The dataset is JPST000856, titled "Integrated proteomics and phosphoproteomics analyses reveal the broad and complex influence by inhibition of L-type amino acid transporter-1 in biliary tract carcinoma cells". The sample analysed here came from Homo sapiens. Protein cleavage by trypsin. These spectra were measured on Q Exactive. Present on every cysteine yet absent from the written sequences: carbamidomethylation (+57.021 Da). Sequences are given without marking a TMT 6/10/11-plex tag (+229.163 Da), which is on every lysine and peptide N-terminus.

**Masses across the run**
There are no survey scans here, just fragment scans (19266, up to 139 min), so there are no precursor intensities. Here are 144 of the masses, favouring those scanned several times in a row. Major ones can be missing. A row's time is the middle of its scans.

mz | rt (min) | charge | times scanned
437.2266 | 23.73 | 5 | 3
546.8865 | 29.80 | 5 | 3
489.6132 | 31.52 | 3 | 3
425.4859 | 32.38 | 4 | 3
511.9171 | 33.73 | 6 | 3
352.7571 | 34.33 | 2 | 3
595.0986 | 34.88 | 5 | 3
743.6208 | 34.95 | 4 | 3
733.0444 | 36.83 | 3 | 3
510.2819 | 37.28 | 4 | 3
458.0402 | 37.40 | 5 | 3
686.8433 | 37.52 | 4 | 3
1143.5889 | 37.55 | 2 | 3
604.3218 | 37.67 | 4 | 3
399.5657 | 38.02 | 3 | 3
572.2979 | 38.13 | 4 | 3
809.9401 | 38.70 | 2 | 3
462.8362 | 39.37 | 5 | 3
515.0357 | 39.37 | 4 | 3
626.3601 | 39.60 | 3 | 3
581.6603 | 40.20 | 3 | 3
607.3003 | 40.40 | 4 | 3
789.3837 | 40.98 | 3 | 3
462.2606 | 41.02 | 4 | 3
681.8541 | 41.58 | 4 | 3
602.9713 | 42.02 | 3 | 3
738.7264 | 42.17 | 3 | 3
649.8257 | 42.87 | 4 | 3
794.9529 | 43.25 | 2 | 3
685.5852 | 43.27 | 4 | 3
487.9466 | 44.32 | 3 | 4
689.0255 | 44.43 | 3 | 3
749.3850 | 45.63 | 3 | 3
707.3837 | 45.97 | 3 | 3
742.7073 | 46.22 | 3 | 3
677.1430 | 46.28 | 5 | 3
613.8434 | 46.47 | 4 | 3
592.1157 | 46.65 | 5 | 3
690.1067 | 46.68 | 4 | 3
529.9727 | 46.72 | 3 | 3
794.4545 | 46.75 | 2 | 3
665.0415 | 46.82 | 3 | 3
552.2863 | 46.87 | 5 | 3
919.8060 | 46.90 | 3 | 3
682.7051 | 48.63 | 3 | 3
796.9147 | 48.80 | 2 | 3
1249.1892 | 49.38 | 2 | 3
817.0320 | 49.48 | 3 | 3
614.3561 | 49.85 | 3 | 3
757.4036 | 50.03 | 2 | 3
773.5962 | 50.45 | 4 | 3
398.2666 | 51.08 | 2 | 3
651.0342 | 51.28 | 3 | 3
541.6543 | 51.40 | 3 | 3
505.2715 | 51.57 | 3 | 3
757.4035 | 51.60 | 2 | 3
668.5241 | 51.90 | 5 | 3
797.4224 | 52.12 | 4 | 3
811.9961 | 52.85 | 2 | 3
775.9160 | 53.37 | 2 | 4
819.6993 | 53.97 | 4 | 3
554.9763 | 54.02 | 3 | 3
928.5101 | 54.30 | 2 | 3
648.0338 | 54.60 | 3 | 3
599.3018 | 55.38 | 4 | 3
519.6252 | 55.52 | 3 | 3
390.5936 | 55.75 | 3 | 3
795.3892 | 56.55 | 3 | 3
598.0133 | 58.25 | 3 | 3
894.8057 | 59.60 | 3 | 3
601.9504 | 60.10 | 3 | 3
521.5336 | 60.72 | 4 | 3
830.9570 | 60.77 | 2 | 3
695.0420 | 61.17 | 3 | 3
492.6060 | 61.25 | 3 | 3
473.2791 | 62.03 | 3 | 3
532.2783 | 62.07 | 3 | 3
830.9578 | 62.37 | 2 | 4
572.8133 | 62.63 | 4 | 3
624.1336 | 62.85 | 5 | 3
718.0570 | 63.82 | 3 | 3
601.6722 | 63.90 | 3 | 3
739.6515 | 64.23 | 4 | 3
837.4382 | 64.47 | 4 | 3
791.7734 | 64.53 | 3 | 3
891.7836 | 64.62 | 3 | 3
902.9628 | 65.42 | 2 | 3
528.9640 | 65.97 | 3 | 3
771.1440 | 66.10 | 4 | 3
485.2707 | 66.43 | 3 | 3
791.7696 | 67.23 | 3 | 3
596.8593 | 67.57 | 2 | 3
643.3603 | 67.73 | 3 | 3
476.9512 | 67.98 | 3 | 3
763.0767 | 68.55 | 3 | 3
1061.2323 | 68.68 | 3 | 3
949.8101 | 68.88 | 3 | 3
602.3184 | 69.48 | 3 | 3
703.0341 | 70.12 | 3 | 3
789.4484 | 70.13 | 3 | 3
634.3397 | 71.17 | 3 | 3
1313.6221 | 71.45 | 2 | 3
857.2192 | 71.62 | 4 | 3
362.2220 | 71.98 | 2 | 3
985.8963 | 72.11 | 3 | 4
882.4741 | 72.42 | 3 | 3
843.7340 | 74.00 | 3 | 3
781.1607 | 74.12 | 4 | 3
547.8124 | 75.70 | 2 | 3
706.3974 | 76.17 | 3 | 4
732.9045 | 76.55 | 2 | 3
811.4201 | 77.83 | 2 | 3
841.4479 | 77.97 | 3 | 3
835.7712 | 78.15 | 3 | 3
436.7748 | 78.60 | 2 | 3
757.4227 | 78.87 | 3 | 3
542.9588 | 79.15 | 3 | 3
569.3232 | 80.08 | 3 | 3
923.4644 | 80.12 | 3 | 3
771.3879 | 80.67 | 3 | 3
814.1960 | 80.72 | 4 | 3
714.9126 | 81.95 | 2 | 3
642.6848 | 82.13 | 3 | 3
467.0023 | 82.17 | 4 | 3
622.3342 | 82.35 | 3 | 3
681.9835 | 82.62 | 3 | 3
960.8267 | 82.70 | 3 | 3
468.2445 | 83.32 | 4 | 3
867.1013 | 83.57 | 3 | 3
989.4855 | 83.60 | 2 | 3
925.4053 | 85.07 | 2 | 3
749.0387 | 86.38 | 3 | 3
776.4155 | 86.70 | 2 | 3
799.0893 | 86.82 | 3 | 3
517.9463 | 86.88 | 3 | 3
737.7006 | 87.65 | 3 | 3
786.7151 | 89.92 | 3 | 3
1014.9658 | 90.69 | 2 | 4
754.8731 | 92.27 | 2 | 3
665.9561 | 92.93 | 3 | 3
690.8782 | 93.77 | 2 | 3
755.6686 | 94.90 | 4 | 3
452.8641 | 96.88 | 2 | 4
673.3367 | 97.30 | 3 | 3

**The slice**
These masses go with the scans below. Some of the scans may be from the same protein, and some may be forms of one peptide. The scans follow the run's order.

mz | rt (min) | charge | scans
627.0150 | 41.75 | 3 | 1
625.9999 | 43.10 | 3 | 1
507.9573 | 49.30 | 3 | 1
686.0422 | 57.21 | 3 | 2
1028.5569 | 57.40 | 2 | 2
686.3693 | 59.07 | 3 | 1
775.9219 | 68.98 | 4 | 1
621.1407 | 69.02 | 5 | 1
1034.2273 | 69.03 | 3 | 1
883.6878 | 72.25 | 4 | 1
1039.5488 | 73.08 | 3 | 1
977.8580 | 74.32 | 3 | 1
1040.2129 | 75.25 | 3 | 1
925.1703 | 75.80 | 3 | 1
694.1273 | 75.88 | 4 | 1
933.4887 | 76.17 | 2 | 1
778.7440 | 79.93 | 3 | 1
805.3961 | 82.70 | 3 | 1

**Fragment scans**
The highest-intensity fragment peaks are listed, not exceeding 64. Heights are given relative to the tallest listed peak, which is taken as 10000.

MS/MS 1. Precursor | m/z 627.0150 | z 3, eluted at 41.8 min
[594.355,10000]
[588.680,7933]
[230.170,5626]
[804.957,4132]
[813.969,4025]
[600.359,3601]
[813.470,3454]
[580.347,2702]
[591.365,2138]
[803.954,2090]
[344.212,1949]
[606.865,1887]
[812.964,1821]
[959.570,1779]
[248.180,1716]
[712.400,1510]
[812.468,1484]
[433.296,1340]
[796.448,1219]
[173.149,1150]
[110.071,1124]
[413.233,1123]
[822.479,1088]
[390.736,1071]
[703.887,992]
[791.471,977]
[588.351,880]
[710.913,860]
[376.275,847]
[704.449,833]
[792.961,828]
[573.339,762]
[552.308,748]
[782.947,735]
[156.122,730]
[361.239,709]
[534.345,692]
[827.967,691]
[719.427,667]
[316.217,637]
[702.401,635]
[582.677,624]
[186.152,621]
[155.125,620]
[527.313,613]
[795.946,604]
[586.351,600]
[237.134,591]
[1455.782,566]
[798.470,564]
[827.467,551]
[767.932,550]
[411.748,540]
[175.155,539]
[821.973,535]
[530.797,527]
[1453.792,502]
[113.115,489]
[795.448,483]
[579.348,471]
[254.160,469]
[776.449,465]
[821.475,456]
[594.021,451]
Identified fragments: y1 +K 376.28; y2 +G 433.30; y3 +T 534.35; y4 +G 591.37; y5 +L 704.45; y8 +PAS 959.57; y10²⁺ +PR 606.87; b1 +N 344.21; y12-H3PO4²⁺ 719.43; b2-H3PO4 413.23; b5-H3PO4²⁺ 411.75; a1 316.22; prec-H3PO4³⁺ 594.36; intact tag 230.17
Rank 1: NS(ph)RPRPASLGTGK (high)
From: Specifically androgen-regulated gene protein (SARG, Q9BW04)

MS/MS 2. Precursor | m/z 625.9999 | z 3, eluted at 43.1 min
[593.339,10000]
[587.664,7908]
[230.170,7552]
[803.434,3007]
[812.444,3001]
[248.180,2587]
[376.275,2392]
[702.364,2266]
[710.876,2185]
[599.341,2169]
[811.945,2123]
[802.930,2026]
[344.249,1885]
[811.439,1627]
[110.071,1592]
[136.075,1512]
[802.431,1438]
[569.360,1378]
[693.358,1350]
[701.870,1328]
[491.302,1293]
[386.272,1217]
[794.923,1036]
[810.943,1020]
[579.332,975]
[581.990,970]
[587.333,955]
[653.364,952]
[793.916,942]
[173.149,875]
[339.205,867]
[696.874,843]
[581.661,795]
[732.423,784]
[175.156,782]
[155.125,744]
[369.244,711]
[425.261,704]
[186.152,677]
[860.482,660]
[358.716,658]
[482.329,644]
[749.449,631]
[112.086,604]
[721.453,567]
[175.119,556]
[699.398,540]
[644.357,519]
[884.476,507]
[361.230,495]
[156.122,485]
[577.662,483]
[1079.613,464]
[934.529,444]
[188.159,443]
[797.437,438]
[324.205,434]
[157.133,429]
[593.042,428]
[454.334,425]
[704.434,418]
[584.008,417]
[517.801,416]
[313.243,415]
Identified fragments: y1 +K 376.28; y2 +D 491.30; y3²⁺ +R 324.21; b1 +R 386.27; b4 +LSY 749.45; b6 +QG 934.53; y4-H3PO4²⁺ 358.72; y10-H3PO4²⁺ 696.87; b2-NH3 482.33; b3-NH3 569.36; b4-NH3 732.42; b5-NH3 860.48; b9-H3PO4²⁺ 644.36; b10-H3PO4²⁺ 701.87; a4 721.45; prec-H3PO4³⁺ 593.34; Imm-R-NH3 112.09; Imm-Y 136.08; intact tag 230.17
Rank 1: RLSYQGQS(ph)RDK (high)
From: Specifically androgen-regulated gene protein (SARG, Q9BW04)

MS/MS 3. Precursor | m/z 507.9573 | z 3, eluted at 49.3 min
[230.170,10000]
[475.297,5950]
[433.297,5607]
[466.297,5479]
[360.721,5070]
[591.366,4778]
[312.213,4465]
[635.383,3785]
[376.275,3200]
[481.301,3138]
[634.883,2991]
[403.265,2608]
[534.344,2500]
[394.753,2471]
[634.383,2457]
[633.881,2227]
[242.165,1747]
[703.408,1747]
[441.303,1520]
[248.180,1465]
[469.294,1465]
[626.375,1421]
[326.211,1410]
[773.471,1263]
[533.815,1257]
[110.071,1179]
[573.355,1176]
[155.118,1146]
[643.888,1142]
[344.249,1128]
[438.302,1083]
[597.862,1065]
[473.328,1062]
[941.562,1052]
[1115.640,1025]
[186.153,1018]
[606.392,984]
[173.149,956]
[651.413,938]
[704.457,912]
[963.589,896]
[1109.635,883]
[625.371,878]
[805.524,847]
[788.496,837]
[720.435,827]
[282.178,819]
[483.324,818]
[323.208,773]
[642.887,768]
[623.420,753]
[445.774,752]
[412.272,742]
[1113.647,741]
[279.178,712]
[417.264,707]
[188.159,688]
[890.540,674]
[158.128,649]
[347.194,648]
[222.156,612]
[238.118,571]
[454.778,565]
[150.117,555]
Relative to scan 1, the neutral mass is about 357.17 Da lighter. Recurring here: that scan's y1, y2, y3, y4 and y5.
Identified fragments: y1 +K 376.28; y2 +G 433.30; y3 +T 534.34; y4 +G 591.37; y5 +L 704.46; b2 +PR 483.32; b2²⁺ 242.17; b4 +PA 651.41; b4²⁺ 326.21; y4-H2O 573.36; y6-H3PO4 773.47; y8-H3PO4 941.56; b2-NH3 466.30; b3-NH3²⁺ 282.18; b4-NH3 634.38; b5-H3PO4 720.44; b5-H3PO4²⁺ 360.72; b6-H3PO4²⁺ 417.26; b7-H3PO4 890.54; b7-H3PO4²⁺ 445.77; a4 623.42; prec-H3PO4³⁺ 475.30; intact tag 230.17
Rank 1: PRPAS(ph)LGTGK (high)
From: Specifically androgen-regulated gene protein (SARG, Q9BW04)

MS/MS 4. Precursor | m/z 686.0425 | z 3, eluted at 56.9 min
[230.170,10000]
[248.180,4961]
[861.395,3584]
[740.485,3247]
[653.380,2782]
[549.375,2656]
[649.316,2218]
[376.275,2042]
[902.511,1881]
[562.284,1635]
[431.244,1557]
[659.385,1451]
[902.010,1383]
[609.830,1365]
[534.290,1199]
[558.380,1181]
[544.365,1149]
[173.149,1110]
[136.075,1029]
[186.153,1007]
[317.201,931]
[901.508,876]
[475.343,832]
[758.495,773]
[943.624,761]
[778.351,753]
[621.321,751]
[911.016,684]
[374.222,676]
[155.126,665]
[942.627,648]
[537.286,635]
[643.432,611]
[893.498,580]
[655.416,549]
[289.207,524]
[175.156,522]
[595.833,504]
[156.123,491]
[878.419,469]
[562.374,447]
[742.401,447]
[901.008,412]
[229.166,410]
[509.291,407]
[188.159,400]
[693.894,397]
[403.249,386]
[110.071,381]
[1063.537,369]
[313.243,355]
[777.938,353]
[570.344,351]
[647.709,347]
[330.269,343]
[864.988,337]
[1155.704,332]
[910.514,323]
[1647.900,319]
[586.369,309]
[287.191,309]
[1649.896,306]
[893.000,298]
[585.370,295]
Identified fragments: y1 +K 376.28; y2 +V 475.34; b1 +S 317.20; b2 +N 431.24; b3 +M 562.28; b4 +S 649.32; b6 +PD 861.40; b7²⁺ +K 609.83; y3-H3PO4 544.37; y4-H3PO4 643.43; y5-H3PO4 740.49; y6-H3PO4²⁺ 549.38; y8-H3PO4²⁺ 655.42; b10-H3PO4²⁺ 742.40; a1 289.21; a2 403.25; a3 534.29; a4 621.32; prec-H3PO4³⁺ 653.38; int. PDK 570.34; intact tag 230.17
Rank 1: SNMSPDKPVS(ph)VK (high)
From: a variant or close relative of Sodium bicarbonate cotransporter 3 (SLC4A7, Q9Y6M7)

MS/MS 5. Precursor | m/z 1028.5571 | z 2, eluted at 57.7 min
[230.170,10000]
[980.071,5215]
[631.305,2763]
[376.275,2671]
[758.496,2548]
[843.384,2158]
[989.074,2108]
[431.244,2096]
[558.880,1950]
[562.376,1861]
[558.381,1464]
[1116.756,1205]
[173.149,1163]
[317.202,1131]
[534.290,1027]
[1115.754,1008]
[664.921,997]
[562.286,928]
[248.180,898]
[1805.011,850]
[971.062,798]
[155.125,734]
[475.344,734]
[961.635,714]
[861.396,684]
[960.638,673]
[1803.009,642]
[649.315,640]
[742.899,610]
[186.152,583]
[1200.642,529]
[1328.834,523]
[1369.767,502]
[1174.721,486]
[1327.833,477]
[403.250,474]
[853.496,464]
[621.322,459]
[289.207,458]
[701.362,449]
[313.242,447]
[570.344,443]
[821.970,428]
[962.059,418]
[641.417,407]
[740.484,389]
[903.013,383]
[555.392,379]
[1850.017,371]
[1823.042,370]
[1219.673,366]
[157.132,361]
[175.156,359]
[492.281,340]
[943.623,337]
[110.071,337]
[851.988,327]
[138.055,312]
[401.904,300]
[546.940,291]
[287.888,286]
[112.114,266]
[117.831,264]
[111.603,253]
The same neutral mass as scan 4, at another charge. A modification may sit on another residue here, which would move the fragments between the two sites. Recurring here: scan 4's b1, b2, b3, y1 and y2.
Identified fragments: y1 +K 376.28; y2 +V 475.34; y3 +S 562.38; y5 +PV 758.50; y6 +K 1115.75; y6²⁺ 558.38; y8 +PD 1327.83; b1 +S 317.20; b2 +N 431.24; b3 +M 562.29; y5-H2O 740.48; b4-H3PO4 631.31; b6-H3PO4 843.38; b7-H3PO4 1200.64; a1 289.21; a2 403.25; a3 534.29; int. PDK 570.34; int. KPVS 641.42; int. PDKPVS 853.50; intact tag 230.17; y6²⁺ isotope 558.88; y6 isotope 1116.76; y8 isotope 1328.83
Rank 1: SNMS(ph)PDKPVSVK (high)
From: a variant or close relative of Sodium bicarbonate cotransporter 3 (SLC4A7, Q9Y6M7)

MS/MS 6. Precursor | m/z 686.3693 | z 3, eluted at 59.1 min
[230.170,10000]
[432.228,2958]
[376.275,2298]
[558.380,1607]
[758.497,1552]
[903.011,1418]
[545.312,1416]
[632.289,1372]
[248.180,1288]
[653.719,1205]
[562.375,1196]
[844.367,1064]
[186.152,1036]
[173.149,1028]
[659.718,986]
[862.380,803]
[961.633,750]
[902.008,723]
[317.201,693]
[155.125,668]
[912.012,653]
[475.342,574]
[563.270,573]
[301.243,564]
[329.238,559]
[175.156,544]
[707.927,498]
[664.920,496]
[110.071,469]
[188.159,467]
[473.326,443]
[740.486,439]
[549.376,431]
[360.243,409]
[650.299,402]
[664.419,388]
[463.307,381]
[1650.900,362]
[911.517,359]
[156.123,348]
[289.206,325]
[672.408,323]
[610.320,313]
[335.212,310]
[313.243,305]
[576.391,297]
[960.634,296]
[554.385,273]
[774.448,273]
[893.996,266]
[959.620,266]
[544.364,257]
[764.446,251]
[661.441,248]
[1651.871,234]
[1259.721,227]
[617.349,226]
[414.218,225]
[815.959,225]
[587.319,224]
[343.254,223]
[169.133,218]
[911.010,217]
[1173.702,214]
Compared with scan 5, the neutral mass is about 0.99 Da heavier. Shared peaks include scan 5's y1, y2, y3, y5 and y6²⁺.
Identified fragments: y1 +K 376.28; y2 +V 475.34; y3 +S 562.38; y4 +V 661.44; y5 +P 758.50; y6²⁺ +K 558.38; y8²⁺ +PD 664.42; b7²⁺ 650.30; y3-H2O 544.36; y5-H2O 740.49; y6-H2O²⁺ 549.38; y10-H2O²⁺ 764.45; b2-H3PO4 414.22; b4-H3PO4 632.29; b6-H3PO4 844.37; int. KPV 554.39; intact tag 230.17; y8²⁺ isotope 664.92
Rank 1: S(ph)N(deam)MSPDKPVSVK (fairly high)
From: a variant or close relative of Sodium bicarbonate cotransporter 3 (SLC4A7, Q9Y6M7)

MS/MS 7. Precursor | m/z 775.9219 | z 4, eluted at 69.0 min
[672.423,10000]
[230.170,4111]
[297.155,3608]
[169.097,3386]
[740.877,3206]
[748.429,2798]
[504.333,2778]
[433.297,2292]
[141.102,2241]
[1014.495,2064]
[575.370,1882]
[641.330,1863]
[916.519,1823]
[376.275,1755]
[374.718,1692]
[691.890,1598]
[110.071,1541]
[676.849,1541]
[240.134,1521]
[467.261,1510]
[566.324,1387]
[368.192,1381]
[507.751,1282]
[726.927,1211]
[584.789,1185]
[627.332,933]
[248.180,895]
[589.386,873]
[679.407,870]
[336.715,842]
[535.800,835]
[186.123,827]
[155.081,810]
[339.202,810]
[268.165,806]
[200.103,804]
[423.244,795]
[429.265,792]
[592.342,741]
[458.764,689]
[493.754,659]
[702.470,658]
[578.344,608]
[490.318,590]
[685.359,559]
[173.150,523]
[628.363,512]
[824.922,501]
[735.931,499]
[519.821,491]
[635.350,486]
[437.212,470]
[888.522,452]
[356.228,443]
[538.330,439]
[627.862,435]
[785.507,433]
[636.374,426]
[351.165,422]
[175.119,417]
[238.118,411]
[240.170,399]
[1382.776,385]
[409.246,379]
Identified fragments: y1 +K 376.28; y2 +G 433.30; y3 +A 504.33; y4 +A 575.37; y5 +P 672.42; y5²⁺ 336.72; y6 +I 785.51; y14²⁺ 726.93; b2 +AQ 429.27; b3 +H 566.32; b4 +L 679.41; b7 +S(ph)PA 1014.50; b7²⁺ 507.75; b9²⁺ +PG 584.79; b10²⁺ +L 641.33; b11²⁺ +A 676.85; b12²⁺ +Q 740.88; b14²⁺ +PA 824.92; b5-H3PO4 748.43; b5-H3PO4²⁺ 374.72; b6-H3PO4²⁺ 423.24; b7-H3PO4 916.52; b7-H3PO4²⁺ 458.76; b9-H3PO4²⁺ 535.80; b10-H3PO4²⁺ 592.34; b11-H3PO4²⁺ 627.86; b12-H3PO4 1382.78; b12-H3PO4²⁺ 691.89; a3 538.33; int. PA-CO 141.10; int. PG 155.08; int. PA 169.10; int. AQ 200.10; int. PAA 240.13; int. PGL 268.17; int. AQP 297.16; int. APGL 339.20; int. AQPA 368.19; int. PGLAQ 467.26; Imm-H 110.07; intact tag 230.17; b11-H3PO4²⁺ isotope 628.36
Rank 1: AQHLS(ph)PAPGLAQPAAPAQASAAIPAAGK (high)
From: Specifically androgen-regulated gene protein (SARG, Q9BW04)

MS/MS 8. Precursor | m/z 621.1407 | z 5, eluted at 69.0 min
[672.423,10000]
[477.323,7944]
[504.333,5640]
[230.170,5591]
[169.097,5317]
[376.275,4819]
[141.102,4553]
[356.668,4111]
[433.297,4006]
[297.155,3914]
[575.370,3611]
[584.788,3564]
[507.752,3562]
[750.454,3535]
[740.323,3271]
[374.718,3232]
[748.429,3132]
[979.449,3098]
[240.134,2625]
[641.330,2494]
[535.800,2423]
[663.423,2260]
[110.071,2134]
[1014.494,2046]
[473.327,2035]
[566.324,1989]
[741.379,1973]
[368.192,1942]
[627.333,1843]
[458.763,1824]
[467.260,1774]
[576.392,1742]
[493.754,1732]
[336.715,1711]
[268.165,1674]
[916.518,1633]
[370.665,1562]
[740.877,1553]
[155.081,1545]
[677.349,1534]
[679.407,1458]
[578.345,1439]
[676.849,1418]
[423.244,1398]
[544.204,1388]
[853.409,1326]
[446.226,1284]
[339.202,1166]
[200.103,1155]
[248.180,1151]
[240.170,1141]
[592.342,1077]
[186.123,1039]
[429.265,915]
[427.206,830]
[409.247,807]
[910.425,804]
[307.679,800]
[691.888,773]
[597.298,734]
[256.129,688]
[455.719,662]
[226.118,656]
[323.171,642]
Identified fragments: y1 +K 376.28; y2 +G 433.30; y3 +A 504.33; y4 +A 575.37; y5 +P 672.42; y5²⁺ 336.72; b2 +AQ 429.27; b3 +H 566.32; b4 +L 679.41; b7 +S(ph)PA 1014.49; b7²⁺ 507.75; b9²⁺ +PG 584.79; b10²⁺ +L 641.33; b11²⁺ +A 676.85; b12²⁺ +Q 740.88; b5-H3PO4 748.43; b5-H3PO4²⁺ 374.72; b6-H3PO4²⁺ 423.24; b7-H3PO4 916.52; b7-H3PO4²⁺ 458.76; b9-H3PO4²⁺ 535.80; b10-H3PO4²⁺ 592.34; b12-H3PO4²⁺ 691.89; int. PA-CO 141.10; int. PG 155.08; int. PA 169.10; int. AQ 200.10; int. QP 226.12; int. PAA 240.13; int. PGL 268.17; int. AQP 297.16; int. PAPG 323.17; int. APGL 339.20; int. AQPA 368.19; int. PGLAQ 467.26; Imm-H 110.07; intact tag 230.17; b11²⁺ isotope 677.35; b12²⁺ isotope 741.38
Rank 1: AQHLS(ph)PAPGLAQPAAPAQASAAIPAAGK via the M+1 peak (high)
From: Specifically androgen-regulated gene protein (SARG, Q9BW04)

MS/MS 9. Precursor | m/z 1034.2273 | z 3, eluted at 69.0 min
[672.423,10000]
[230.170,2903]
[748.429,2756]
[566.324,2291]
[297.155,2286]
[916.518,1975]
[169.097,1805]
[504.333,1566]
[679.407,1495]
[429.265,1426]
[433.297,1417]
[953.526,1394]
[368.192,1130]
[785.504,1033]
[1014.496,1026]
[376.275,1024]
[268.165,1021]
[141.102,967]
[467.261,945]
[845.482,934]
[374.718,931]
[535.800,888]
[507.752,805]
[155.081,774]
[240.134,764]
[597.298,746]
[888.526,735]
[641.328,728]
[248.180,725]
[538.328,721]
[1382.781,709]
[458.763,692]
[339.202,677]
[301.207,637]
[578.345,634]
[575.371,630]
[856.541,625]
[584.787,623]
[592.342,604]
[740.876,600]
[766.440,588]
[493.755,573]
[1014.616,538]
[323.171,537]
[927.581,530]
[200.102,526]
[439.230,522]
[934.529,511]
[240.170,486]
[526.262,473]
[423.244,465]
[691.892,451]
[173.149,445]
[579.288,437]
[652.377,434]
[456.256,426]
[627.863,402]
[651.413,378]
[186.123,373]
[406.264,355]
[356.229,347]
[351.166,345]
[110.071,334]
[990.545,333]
Same neutral mass as scan 7, at another charge and at about the same time. Recurring here: that scan's b10²⁺, b12²⁺, y1, y2, y3, y4, y5 and y6.
Identified fragments: y1 +K 376.28; y2 +G 433.30; y3 +A 504.33; y4 +A 575.37; y5 +P 672.42; y6 +I 785.50; y7 +A 856.54; y8 +A 927.58; y9 +S 1014.62; b1 +A 301.21; b2 +Q 429.27; b3 +H 566.32; b4 +L 679.41; b7 +S(ph)PA 1014.50; b7²⁺ 507.75; b9²⁺ +PG 584.79; b10²⁺ +L 641.33; b12²⁺ +AQ 740.88; b5-H3PO4 748.43; b5-H3PO4²⁺ 374.72; b6-H3PO4 845.48; b6-H3PO4²⁺ 423.24; b7-H3PO4 916.52; b7-H3PO4²⁺ 458.76; b9-H3PO4²⁺ 535.80; b10-H3PO4²⁺ 592.34; b11-H3PO4²⁺ 627.86; b12-H3PO4 1382.78; b12-H3PO4²⁺ 691.89; a3 538.33; a4 651.41; int. PA-CO 141.10; int. PG 155.08; int. PA 169.10; int. AQ 200.10; int. PAA 240.13; int. PGL 268.17; int. AQP 297.16; int. PAPG 323.17; int. APGL 339.20; int. AQPA 368.19; int. PGLAQ 467.26; int. PAQASA 526.26; Imm-H 110.07; intact tag 230.17
Rank 1: AQHLS(ph)PAPGLAQPAAPAQASAAIPAAGK (high)
From: Specifically androgen-regulated gene protein (SARG, Q9BW04)

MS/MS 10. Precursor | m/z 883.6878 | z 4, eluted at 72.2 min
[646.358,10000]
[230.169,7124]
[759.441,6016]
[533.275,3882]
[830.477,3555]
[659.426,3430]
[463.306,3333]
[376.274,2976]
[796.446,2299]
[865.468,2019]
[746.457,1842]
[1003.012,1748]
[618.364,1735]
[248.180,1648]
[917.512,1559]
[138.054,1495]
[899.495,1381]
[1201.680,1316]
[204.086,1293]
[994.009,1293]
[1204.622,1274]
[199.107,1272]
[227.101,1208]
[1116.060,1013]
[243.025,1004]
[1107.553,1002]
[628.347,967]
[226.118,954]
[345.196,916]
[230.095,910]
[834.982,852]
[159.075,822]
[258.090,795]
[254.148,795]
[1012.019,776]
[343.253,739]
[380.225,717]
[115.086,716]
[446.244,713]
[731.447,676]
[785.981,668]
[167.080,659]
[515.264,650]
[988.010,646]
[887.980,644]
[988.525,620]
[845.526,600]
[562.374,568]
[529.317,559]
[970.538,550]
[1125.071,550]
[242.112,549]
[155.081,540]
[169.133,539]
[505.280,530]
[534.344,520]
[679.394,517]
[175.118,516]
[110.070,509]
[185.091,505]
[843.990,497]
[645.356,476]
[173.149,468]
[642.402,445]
Identified fragments: -
Rank 1: no confident match

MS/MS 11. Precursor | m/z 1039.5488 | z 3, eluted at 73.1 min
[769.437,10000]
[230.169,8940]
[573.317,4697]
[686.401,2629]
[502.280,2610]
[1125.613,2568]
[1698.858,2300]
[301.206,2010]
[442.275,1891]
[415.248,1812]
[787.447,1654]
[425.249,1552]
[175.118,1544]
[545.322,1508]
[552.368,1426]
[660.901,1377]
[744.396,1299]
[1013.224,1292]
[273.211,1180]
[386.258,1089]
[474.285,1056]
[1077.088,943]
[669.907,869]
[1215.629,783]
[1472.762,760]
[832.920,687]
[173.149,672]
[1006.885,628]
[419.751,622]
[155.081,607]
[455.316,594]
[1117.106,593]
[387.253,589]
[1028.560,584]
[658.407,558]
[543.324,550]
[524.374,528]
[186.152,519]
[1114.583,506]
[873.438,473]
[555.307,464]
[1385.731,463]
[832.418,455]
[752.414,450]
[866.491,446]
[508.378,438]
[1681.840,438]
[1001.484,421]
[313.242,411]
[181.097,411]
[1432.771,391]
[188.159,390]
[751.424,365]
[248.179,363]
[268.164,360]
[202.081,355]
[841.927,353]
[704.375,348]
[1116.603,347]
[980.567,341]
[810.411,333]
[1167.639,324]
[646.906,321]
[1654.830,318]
Identified fragments: y1 +R 175.12; y4 +PGL 442.28; y5 +T 543.32; y7 +SN 744.40; y8 +E 873.44; y10 +LQ 1114.58; y11 +T 1215.63; y13 +GL 1385.73; y14 +S 1472.76; y16 +PE 1698.86; y17²⁺ +K 1028.56; y18²⁺ +P 1077.09; y19²⁺ +P 1125.61; b1 +A 301.21; b2 +N 415.25; b3 +S 502.28; b4 +A 573.32; b5 +L 686.40; y4-NH3 425.25; y16-NH3 1681.84; y19-H2O²⁺ 1116.60; y19-NH3²⁺ 1117.11; b4-H2O 555.31; b6-H3PO4 769.44; b7-H3PO4 866.49; b9-H3PO4²⁺ 660.90; a1 273.21; a2 387.25; a3 474.29; a4 545.32; a5 658.41; prec-H3PO4³⁺ 1006.89; int. PG 155.08; int. NS 202.08; int. PGL 268.16; int. PK 455.32; int. PPK 552.37; intact tag 230.17
Rank 1: ANSALT(ph)PPKPESGLTLQESNTPGLR (high)
From: Specifically androgen-regulated gene protein (SARG, Q9BW04)

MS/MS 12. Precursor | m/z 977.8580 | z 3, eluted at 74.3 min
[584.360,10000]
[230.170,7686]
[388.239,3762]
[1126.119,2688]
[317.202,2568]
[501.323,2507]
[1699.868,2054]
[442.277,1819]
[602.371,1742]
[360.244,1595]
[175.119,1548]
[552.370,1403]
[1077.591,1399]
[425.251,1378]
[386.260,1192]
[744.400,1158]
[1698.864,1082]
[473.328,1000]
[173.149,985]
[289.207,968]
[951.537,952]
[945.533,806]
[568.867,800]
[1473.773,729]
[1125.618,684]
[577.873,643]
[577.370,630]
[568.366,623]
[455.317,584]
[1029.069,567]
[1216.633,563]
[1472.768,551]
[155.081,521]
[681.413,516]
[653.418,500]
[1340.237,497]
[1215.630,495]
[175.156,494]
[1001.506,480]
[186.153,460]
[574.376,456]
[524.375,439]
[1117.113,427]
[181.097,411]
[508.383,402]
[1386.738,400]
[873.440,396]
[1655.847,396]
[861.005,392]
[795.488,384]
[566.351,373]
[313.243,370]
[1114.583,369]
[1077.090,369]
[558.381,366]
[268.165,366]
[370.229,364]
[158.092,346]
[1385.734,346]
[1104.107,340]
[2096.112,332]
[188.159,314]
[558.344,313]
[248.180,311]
Against scan 11, the neutral mass is about 185.07 Da lighter. The peaks in common include scan 11's y8, y10, y11, y13, y14, y16, y18²⁺ and y19²⁺. Shifted by that mass: that scan's b3 to 317.20 (b1 here), b4 to 388.24 (b2 here), b5 to 501.32 (b3 here).
Identified fragments: y1 +R 175.12; y4 +PGL 442.28; y7 +SNT 744.40; y8 +E 873.44; y9 +Q 1001.51; y10 +L 1114.58; y11 +T 1215.63; y13 +GL 1385.73; y14 +S 1472.77; y16 +PE 1698.86; y18²⁺ +PK 1077.09; y19²⁺ +P 1125.62; b1 +S 317.20; b2 +A 388.24; b3 +L 501.32; y1-NH3 158.09; y4-NH3 425.25; y19-NH3²⁺ 1117.11; b2-H2O 370.23; b4-H3PO4 584.36; b5-H3PO4 681.41; b7-H3PO4²⁺ 568.37; a1 289.21; a2 360.24; a3 473.33; int. PG 155.08; int. PGL 268.17; int. PK 455.32; int. PPK 552.37; intact tag 230.17; b7-H3PO4²⁺ isotope 568.87; y11 isotope 1216.63; y13 isotope 1386.74; y14 isotope 1473.77; y16 isotope 1699.87
Rank 1: SALT(ph)PPKPESGLTLQESNTPGLR (high)
From: Specifically androgen-regulated gene protein (SARG, Q9BW04)

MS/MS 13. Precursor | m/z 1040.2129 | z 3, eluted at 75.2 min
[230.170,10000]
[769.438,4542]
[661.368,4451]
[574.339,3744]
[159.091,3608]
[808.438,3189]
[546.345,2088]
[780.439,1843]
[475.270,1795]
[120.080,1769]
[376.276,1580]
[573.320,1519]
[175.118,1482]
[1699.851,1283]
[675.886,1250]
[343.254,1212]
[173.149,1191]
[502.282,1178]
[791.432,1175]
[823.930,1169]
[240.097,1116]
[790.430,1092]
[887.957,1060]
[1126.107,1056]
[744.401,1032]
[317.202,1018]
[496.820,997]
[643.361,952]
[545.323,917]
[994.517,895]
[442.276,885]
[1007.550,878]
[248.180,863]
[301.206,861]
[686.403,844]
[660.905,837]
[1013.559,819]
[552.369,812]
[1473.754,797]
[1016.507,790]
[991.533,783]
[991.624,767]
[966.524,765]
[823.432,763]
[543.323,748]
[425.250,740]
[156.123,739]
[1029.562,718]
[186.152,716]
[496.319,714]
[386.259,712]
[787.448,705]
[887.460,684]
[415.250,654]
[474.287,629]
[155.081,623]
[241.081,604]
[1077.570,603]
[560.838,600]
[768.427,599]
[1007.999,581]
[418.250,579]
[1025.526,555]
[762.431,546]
Identified fragments: y1 +R 175.12; y4 +PGL 442.28; y5 +T 543.32; y7 +SN 744.40; b1 +A 301.21; b2 +N 415.25; b3 +S 502.28; b4 +A 573.32; b5 +L 686.40; y4-NH3 425.25; b6-H3PO4 769.44; b9-H3PO4²⁺ 660.91; a3 474.29; a4 545.32; intact tag 230.17
Rank 1: ANSALT(ph)PPKPESGLTLQESNTPGLR via the M+2 peak (medium) / ANSALTPPKPESGLT(ph)LQESNTPGLR via the M+2 peak (very low) / ANSALTPPKPES(ph)GLTLQESNTPGLR via the M+2 peak (very low)
From: Specifically androgen-regulated gene protein (SARG, Q9BW04)

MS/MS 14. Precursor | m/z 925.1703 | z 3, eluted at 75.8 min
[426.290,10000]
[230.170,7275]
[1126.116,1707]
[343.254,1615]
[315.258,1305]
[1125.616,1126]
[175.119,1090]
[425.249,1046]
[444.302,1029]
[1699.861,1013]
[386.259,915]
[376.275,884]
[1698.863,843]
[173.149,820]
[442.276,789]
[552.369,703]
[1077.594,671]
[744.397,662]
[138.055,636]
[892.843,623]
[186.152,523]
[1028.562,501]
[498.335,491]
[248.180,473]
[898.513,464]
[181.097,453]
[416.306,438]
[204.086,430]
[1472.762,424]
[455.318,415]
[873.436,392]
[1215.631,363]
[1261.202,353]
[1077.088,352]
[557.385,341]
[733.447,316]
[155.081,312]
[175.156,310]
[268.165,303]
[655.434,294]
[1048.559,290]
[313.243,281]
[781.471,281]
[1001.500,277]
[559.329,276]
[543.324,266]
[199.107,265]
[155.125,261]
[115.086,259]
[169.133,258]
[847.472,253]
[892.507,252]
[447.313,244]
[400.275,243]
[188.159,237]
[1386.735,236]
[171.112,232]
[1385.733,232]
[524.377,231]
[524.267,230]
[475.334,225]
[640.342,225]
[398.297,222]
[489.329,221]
Relative to scan 12, this peptide measures about 158.06 Da lighter. Recurring here: that scan's y8, y9, y11, y13, y14, y16, y18²⁺ and y19²⁺. Moved by the same mass: that scan's b3 to 343.25 (b1 here).
Identified fragments: y1 +R 175.12; y4 +PGL 442.28; y5 +T 543.32; y7 +SN 744.40; y8 +E 873.44; y9 +Q 1001.50; y11 +TL 1215.63; y13 +GL 1385.73; y14 +S 1472.76; y16 +PE 1698.86; y17²⁺ +K 1028.56; y18²⁺ +P 1077.09; y19²⁺ +P 1125.62; b1 +L 343.25; b2 +T(ph) 524.27; y4-NH3 425.25; y6-NH3 640.34; b2-H3PO4 426.29; b5-H3PO4²⁺ 489.33; b11-H3PO4²⁺ 781.47; a1 315.26; prec-H3PO4³⁺ 892.51; int. PG 155.08; int. GL 171.11; int. TP-H2O 181.10; int. TP 199.11; int. PGL 268.17; int. PK 455.32; int. PPK 552.37; intact tag 230.17; prec-H3PO4³⁺ isotope 892.84; y18²⁺ isotope 1077.59; y19²⁺ isotope 1126.12; y13 isotope 1386.74; y16 isotope 1699.86
Rank 1: LT(ph)PPKPESGLTLQESNTPGLR (high)
From: Specifically androgen-regulated gene protein (SARG, Q9BW04)

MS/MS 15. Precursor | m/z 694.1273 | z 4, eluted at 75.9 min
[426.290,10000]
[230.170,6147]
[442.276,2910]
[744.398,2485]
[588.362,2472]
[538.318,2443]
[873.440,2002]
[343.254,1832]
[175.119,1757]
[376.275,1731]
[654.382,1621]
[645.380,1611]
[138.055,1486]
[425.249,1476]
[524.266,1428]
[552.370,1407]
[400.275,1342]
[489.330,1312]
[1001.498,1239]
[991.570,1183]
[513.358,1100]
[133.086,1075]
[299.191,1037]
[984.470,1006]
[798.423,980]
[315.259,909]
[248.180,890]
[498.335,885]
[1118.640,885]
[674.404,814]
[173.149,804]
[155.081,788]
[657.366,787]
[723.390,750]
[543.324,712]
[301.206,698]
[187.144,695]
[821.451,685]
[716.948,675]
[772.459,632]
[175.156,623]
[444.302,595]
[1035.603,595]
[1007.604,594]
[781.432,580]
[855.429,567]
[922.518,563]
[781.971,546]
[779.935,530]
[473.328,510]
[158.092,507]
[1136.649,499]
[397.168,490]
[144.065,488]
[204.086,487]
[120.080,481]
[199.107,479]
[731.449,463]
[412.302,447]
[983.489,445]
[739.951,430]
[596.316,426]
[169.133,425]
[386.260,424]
Same neutral mass as scan 14, in a different charge state and at about the same time. Shared peaks include scan 14's b1, b2, y1, y4, y5, y7, y8 and y9.
Identified fragments: y1 +R 175.12; y4 +PGL 442.28; y5 +T 543.32; y6 +N 657.37; y7 +S 744.40; y8 +E 873.44; y9 +Q 1001.50; b1 +L 343.25; b2 +T(ph) 524.27; b5²⁺ +PPK 538.32; b9²⁺ 723.39; b10²⁺ +L 779.94; y1-NH3 158.09; y4-NH3 425.25; y8-H2O 855.43; y9-H2O 983.49; y9-NH3 984.47; b2-H3PO4 426.29; b5-H3PO4²⁺ 489.33; b9-H3PO4²⁺ 674.40; b11-H2O²⁺ 821.45; a1 315.26; int. PG 155.08; int. TP 199.11; int. PPK 552.37; intact tag 230.17
Rank 1: LT(ph)PPKPESGLTLQESNTPGLR (high)
From: Specifically androgen-regulated gene protein (SARG, Q9BW04)

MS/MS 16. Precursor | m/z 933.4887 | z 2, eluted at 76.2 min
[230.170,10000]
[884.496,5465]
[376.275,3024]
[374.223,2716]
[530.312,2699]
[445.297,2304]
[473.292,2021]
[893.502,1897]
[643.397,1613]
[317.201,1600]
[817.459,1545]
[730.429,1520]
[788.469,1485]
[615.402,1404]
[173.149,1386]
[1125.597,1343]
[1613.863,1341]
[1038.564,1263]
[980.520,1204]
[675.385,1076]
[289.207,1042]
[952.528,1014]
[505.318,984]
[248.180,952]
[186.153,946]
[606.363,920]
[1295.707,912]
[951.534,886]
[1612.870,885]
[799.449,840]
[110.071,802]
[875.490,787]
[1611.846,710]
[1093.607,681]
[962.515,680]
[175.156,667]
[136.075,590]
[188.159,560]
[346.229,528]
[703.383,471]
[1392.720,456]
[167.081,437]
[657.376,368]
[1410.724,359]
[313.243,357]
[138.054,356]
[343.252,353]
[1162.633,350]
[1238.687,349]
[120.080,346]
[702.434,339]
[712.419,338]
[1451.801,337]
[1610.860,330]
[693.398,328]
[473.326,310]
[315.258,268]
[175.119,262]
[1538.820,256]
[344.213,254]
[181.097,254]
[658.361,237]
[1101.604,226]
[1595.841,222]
Identified fragments: y1 +K 376.28; y2 +E 505.32; y3 +T 606.36; b1 +S 317.20; b2 +G 374.22; b3 +V 473.29; b4 +G 530.31; b5 +L 643.40; b6 +S 730.43; b7 +S 817.46; b8 +Y 980.52; b9 +L 1093.61; y4-H3PO4 675.39; y5-H3PO4 788.47; y6-H3PO4 951.53; y7-H3PO4 1038.56; y8-H3PO4 1125.60; y9-H3PO4 1238.69; y10-H3PO4 1295.71; y12-H3PO4 1451.80; b6-H2O 712.42; b7-H2O 799.45; b8-H2O 962.52; b10-H3PO4 1162.63; b12-H3PO4 1392.72; a1 289.21; a2 346.23; a3 445.30; a5 615.40; a6 702.43; a8 952.53; prec-H3PO4²⁺ 884.50; Imm-Y 136.08; intact tag 230.17
Rank 1: SGVGLSSYLS(ph)TEK (high)
From: Specifically androgen-regulated gene protein (SARG, Q9BW04)

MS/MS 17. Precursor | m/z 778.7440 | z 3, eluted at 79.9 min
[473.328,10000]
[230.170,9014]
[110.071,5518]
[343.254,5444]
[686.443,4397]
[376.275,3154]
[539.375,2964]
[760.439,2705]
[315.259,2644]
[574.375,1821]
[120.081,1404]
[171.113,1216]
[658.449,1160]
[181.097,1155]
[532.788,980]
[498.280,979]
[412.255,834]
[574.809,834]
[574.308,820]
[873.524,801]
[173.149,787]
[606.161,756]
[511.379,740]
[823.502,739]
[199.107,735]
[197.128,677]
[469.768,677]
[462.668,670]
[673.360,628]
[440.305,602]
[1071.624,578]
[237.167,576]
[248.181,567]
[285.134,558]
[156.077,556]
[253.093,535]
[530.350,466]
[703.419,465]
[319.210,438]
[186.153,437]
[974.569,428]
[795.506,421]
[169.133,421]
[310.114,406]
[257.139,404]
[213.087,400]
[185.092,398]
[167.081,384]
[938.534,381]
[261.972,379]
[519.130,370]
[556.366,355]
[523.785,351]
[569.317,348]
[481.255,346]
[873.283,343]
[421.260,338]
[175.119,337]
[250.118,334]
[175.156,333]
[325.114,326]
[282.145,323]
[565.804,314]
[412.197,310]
Identified fragments: y1 +K 376.28; y2 +P 473.33; y2²⁺ 237.17; y3 +T 574.38; y4 +E 703.42; y5 +G 760.44; y6 +L 873.52; y7 +T 974.57; y8 +P 1071.62; b1 +I 343.25; b2 +P 440.31; b3 +V 539.38; b4 +F 686.44; b5 +H 823.50; b5²⁺ 412.26; b6 +N(deam) 938.53; b6²⁺ 469.77; b7²⁺ +G 498.28; y3-H2O 556.37; b8-H3PO4²⁺ 532.79; a1 315.26; a3 511.38; a4 658.45; a5 795.51; int. PV-CO 169.13; int. LG 171.11; int. TP-H2O 181.10; int. PV 197.13; int. TP 199.11; int. HN(deam) 253.09; int. FH-CO 257.14; int. FH 285.13; int. HN(deam)G 310.11; int. PVFH 481.26; Imm-H 110.07; Imm-F 120.08; intact tag 230.17
Rank 1: IPVFHN(deam)GS(ph)TPTLGETPK (fairly high)
From: Sodium bicarbonate cotransporter 3 (SLC4A7, Q9Y6M7)

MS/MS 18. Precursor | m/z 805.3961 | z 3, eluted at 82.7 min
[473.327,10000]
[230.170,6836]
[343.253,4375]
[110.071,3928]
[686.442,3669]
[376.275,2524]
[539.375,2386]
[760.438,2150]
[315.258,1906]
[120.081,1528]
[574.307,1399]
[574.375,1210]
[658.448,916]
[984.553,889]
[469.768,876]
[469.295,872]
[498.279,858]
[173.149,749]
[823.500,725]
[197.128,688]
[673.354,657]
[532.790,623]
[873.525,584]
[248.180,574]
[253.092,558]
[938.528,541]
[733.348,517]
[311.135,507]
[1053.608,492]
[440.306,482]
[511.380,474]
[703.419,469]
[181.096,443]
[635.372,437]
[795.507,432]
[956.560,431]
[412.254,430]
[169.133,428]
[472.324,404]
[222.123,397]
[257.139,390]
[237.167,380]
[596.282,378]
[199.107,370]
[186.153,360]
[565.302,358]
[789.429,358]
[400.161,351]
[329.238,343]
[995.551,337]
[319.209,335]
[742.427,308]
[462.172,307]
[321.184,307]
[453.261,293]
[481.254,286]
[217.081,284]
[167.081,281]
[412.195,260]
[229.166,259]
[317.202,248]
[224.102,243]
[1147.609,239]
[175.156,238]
Relative to scan 17, the neutral mass is about 79.96 Da heavier. The peaks in common include that scan's b7²⁺, y1, y2, y2²⁺, y3, y4, y5 and y6.
Identified fragments: y1 +K 376.28; y2 +P 473.33; y2²⁺ 237.17; y3 +T 574.38; y4 +E 703.42; y5 +G 760.44; y6 +L 873.53; b1 +I 343.25; b2 +P 440.31; b3 +V 539.38; b4 +F 686.44; b5 +H 823.50; b5²⁺ 412.25; b6 +N(deam) 938.53; b6²⁺ 469.77; b7 +G 995.55; b7²⁺ 498.28; y5-H2O 742.43; y7-H2O 956.56; y8-H2O 1053.61; b8-H3PO4²⁺ 532.79; a1 315.26; a3 511.38; a4 658.45; a5 795.51; int. PV-CO 169.13; int. PT-H2O 181.10; int. PV 197.13; int. PT 199.11; int. HN(deam) 253.09; int. FHN(deam) 400.16; int. PVFH 481.25; int. PVFHN(deam) 596.28; Imm-H 110.07; Imm-F 120.08; intact tag 230.17
Rank 1: IPVFHN(deam)GS(ph)T(ph)PTLGETPK (fairly high)
From: Sodium bicarbonate cotransporter 3 (SLC4A7, Q9Y6M7)

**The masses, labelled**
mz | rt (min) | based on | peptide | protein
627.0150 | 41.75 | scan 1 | NS(ph)RPRPASLGTGK | SARG
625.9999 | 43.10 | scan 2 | RLSYQGQS(ph)RDK | SARG
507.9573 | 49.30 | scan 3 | PRPAS(ph)LGTGK | SARG
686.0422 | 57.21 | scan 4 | SNMSPDKPVS(ph)VK | a variant or close relative of SLC4A7
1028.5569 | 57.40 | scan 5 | SNMS(ph)PDKPVSVK | a variant or close relative of SLC4A7
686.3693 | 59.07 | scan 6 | S(ph)N(deam)MSPDKPVSVK | a variant or close relative of SLC4A7
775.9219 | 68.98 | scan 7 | AQHLS(ph)PAPGLAQPAAPAQASAAIPAAGK | SARG
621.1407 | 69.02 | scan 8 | AQHLS(ph)PAPGLAQPAAPAQASAAIPAAGK via the M+1 peak | SARG
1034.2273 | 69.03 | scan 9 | AQHLS(ph)PAPGLAQPAAPAQASAAIPAAGK | SARG
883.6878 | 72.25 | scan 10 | not assigned | -
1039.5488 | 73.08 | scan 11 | ANSALT(ph)PPKPESGLTLQESNTPGLR | SARG
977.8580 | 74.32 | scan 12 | SALT(ph)PPKPESGLTLQESNTPGLR | SARG
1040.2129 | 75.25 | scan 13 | ANSALT(ph)PPKPESGLTLQESNTPGLR via the M+2 peak (site uncertain) | SARG
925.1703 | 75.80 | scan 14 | LT(ph)PPKPESGLTLQESNTPGLR | SARG
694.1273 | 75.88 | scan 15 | LT(ph)PPKPESGLTLQESNTPGLR | SARG
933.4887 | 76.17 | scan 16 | SGVGLSSYLS(ph)TEK | SARG
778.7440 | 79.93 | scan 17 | IPVFHN(deam)GS(ph)TPTLGETPK | SLC4A7
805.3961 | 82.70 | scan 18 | IPVFHN(deam)GS(ph)T(ph)PTLGETPK | SLC4A7

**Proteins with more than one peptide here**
- Scans 1, 2, 3, 7, 8, 9, 11, 12, 13, 14, 15 and 16: 8 peptides of Specifically androgen-regulated gene protein (SARG, Q9BW04). These scans cover residues 381-408, 451-475, 487-499, 525-537 and 558-568 of its 601 residues.
- Scans 4, 5, 6, 17 and 18: 2 peptides of Sodium bicarbonate cotransporter 3 (SLC4A7, Q9Y6M7) or of its close relatives.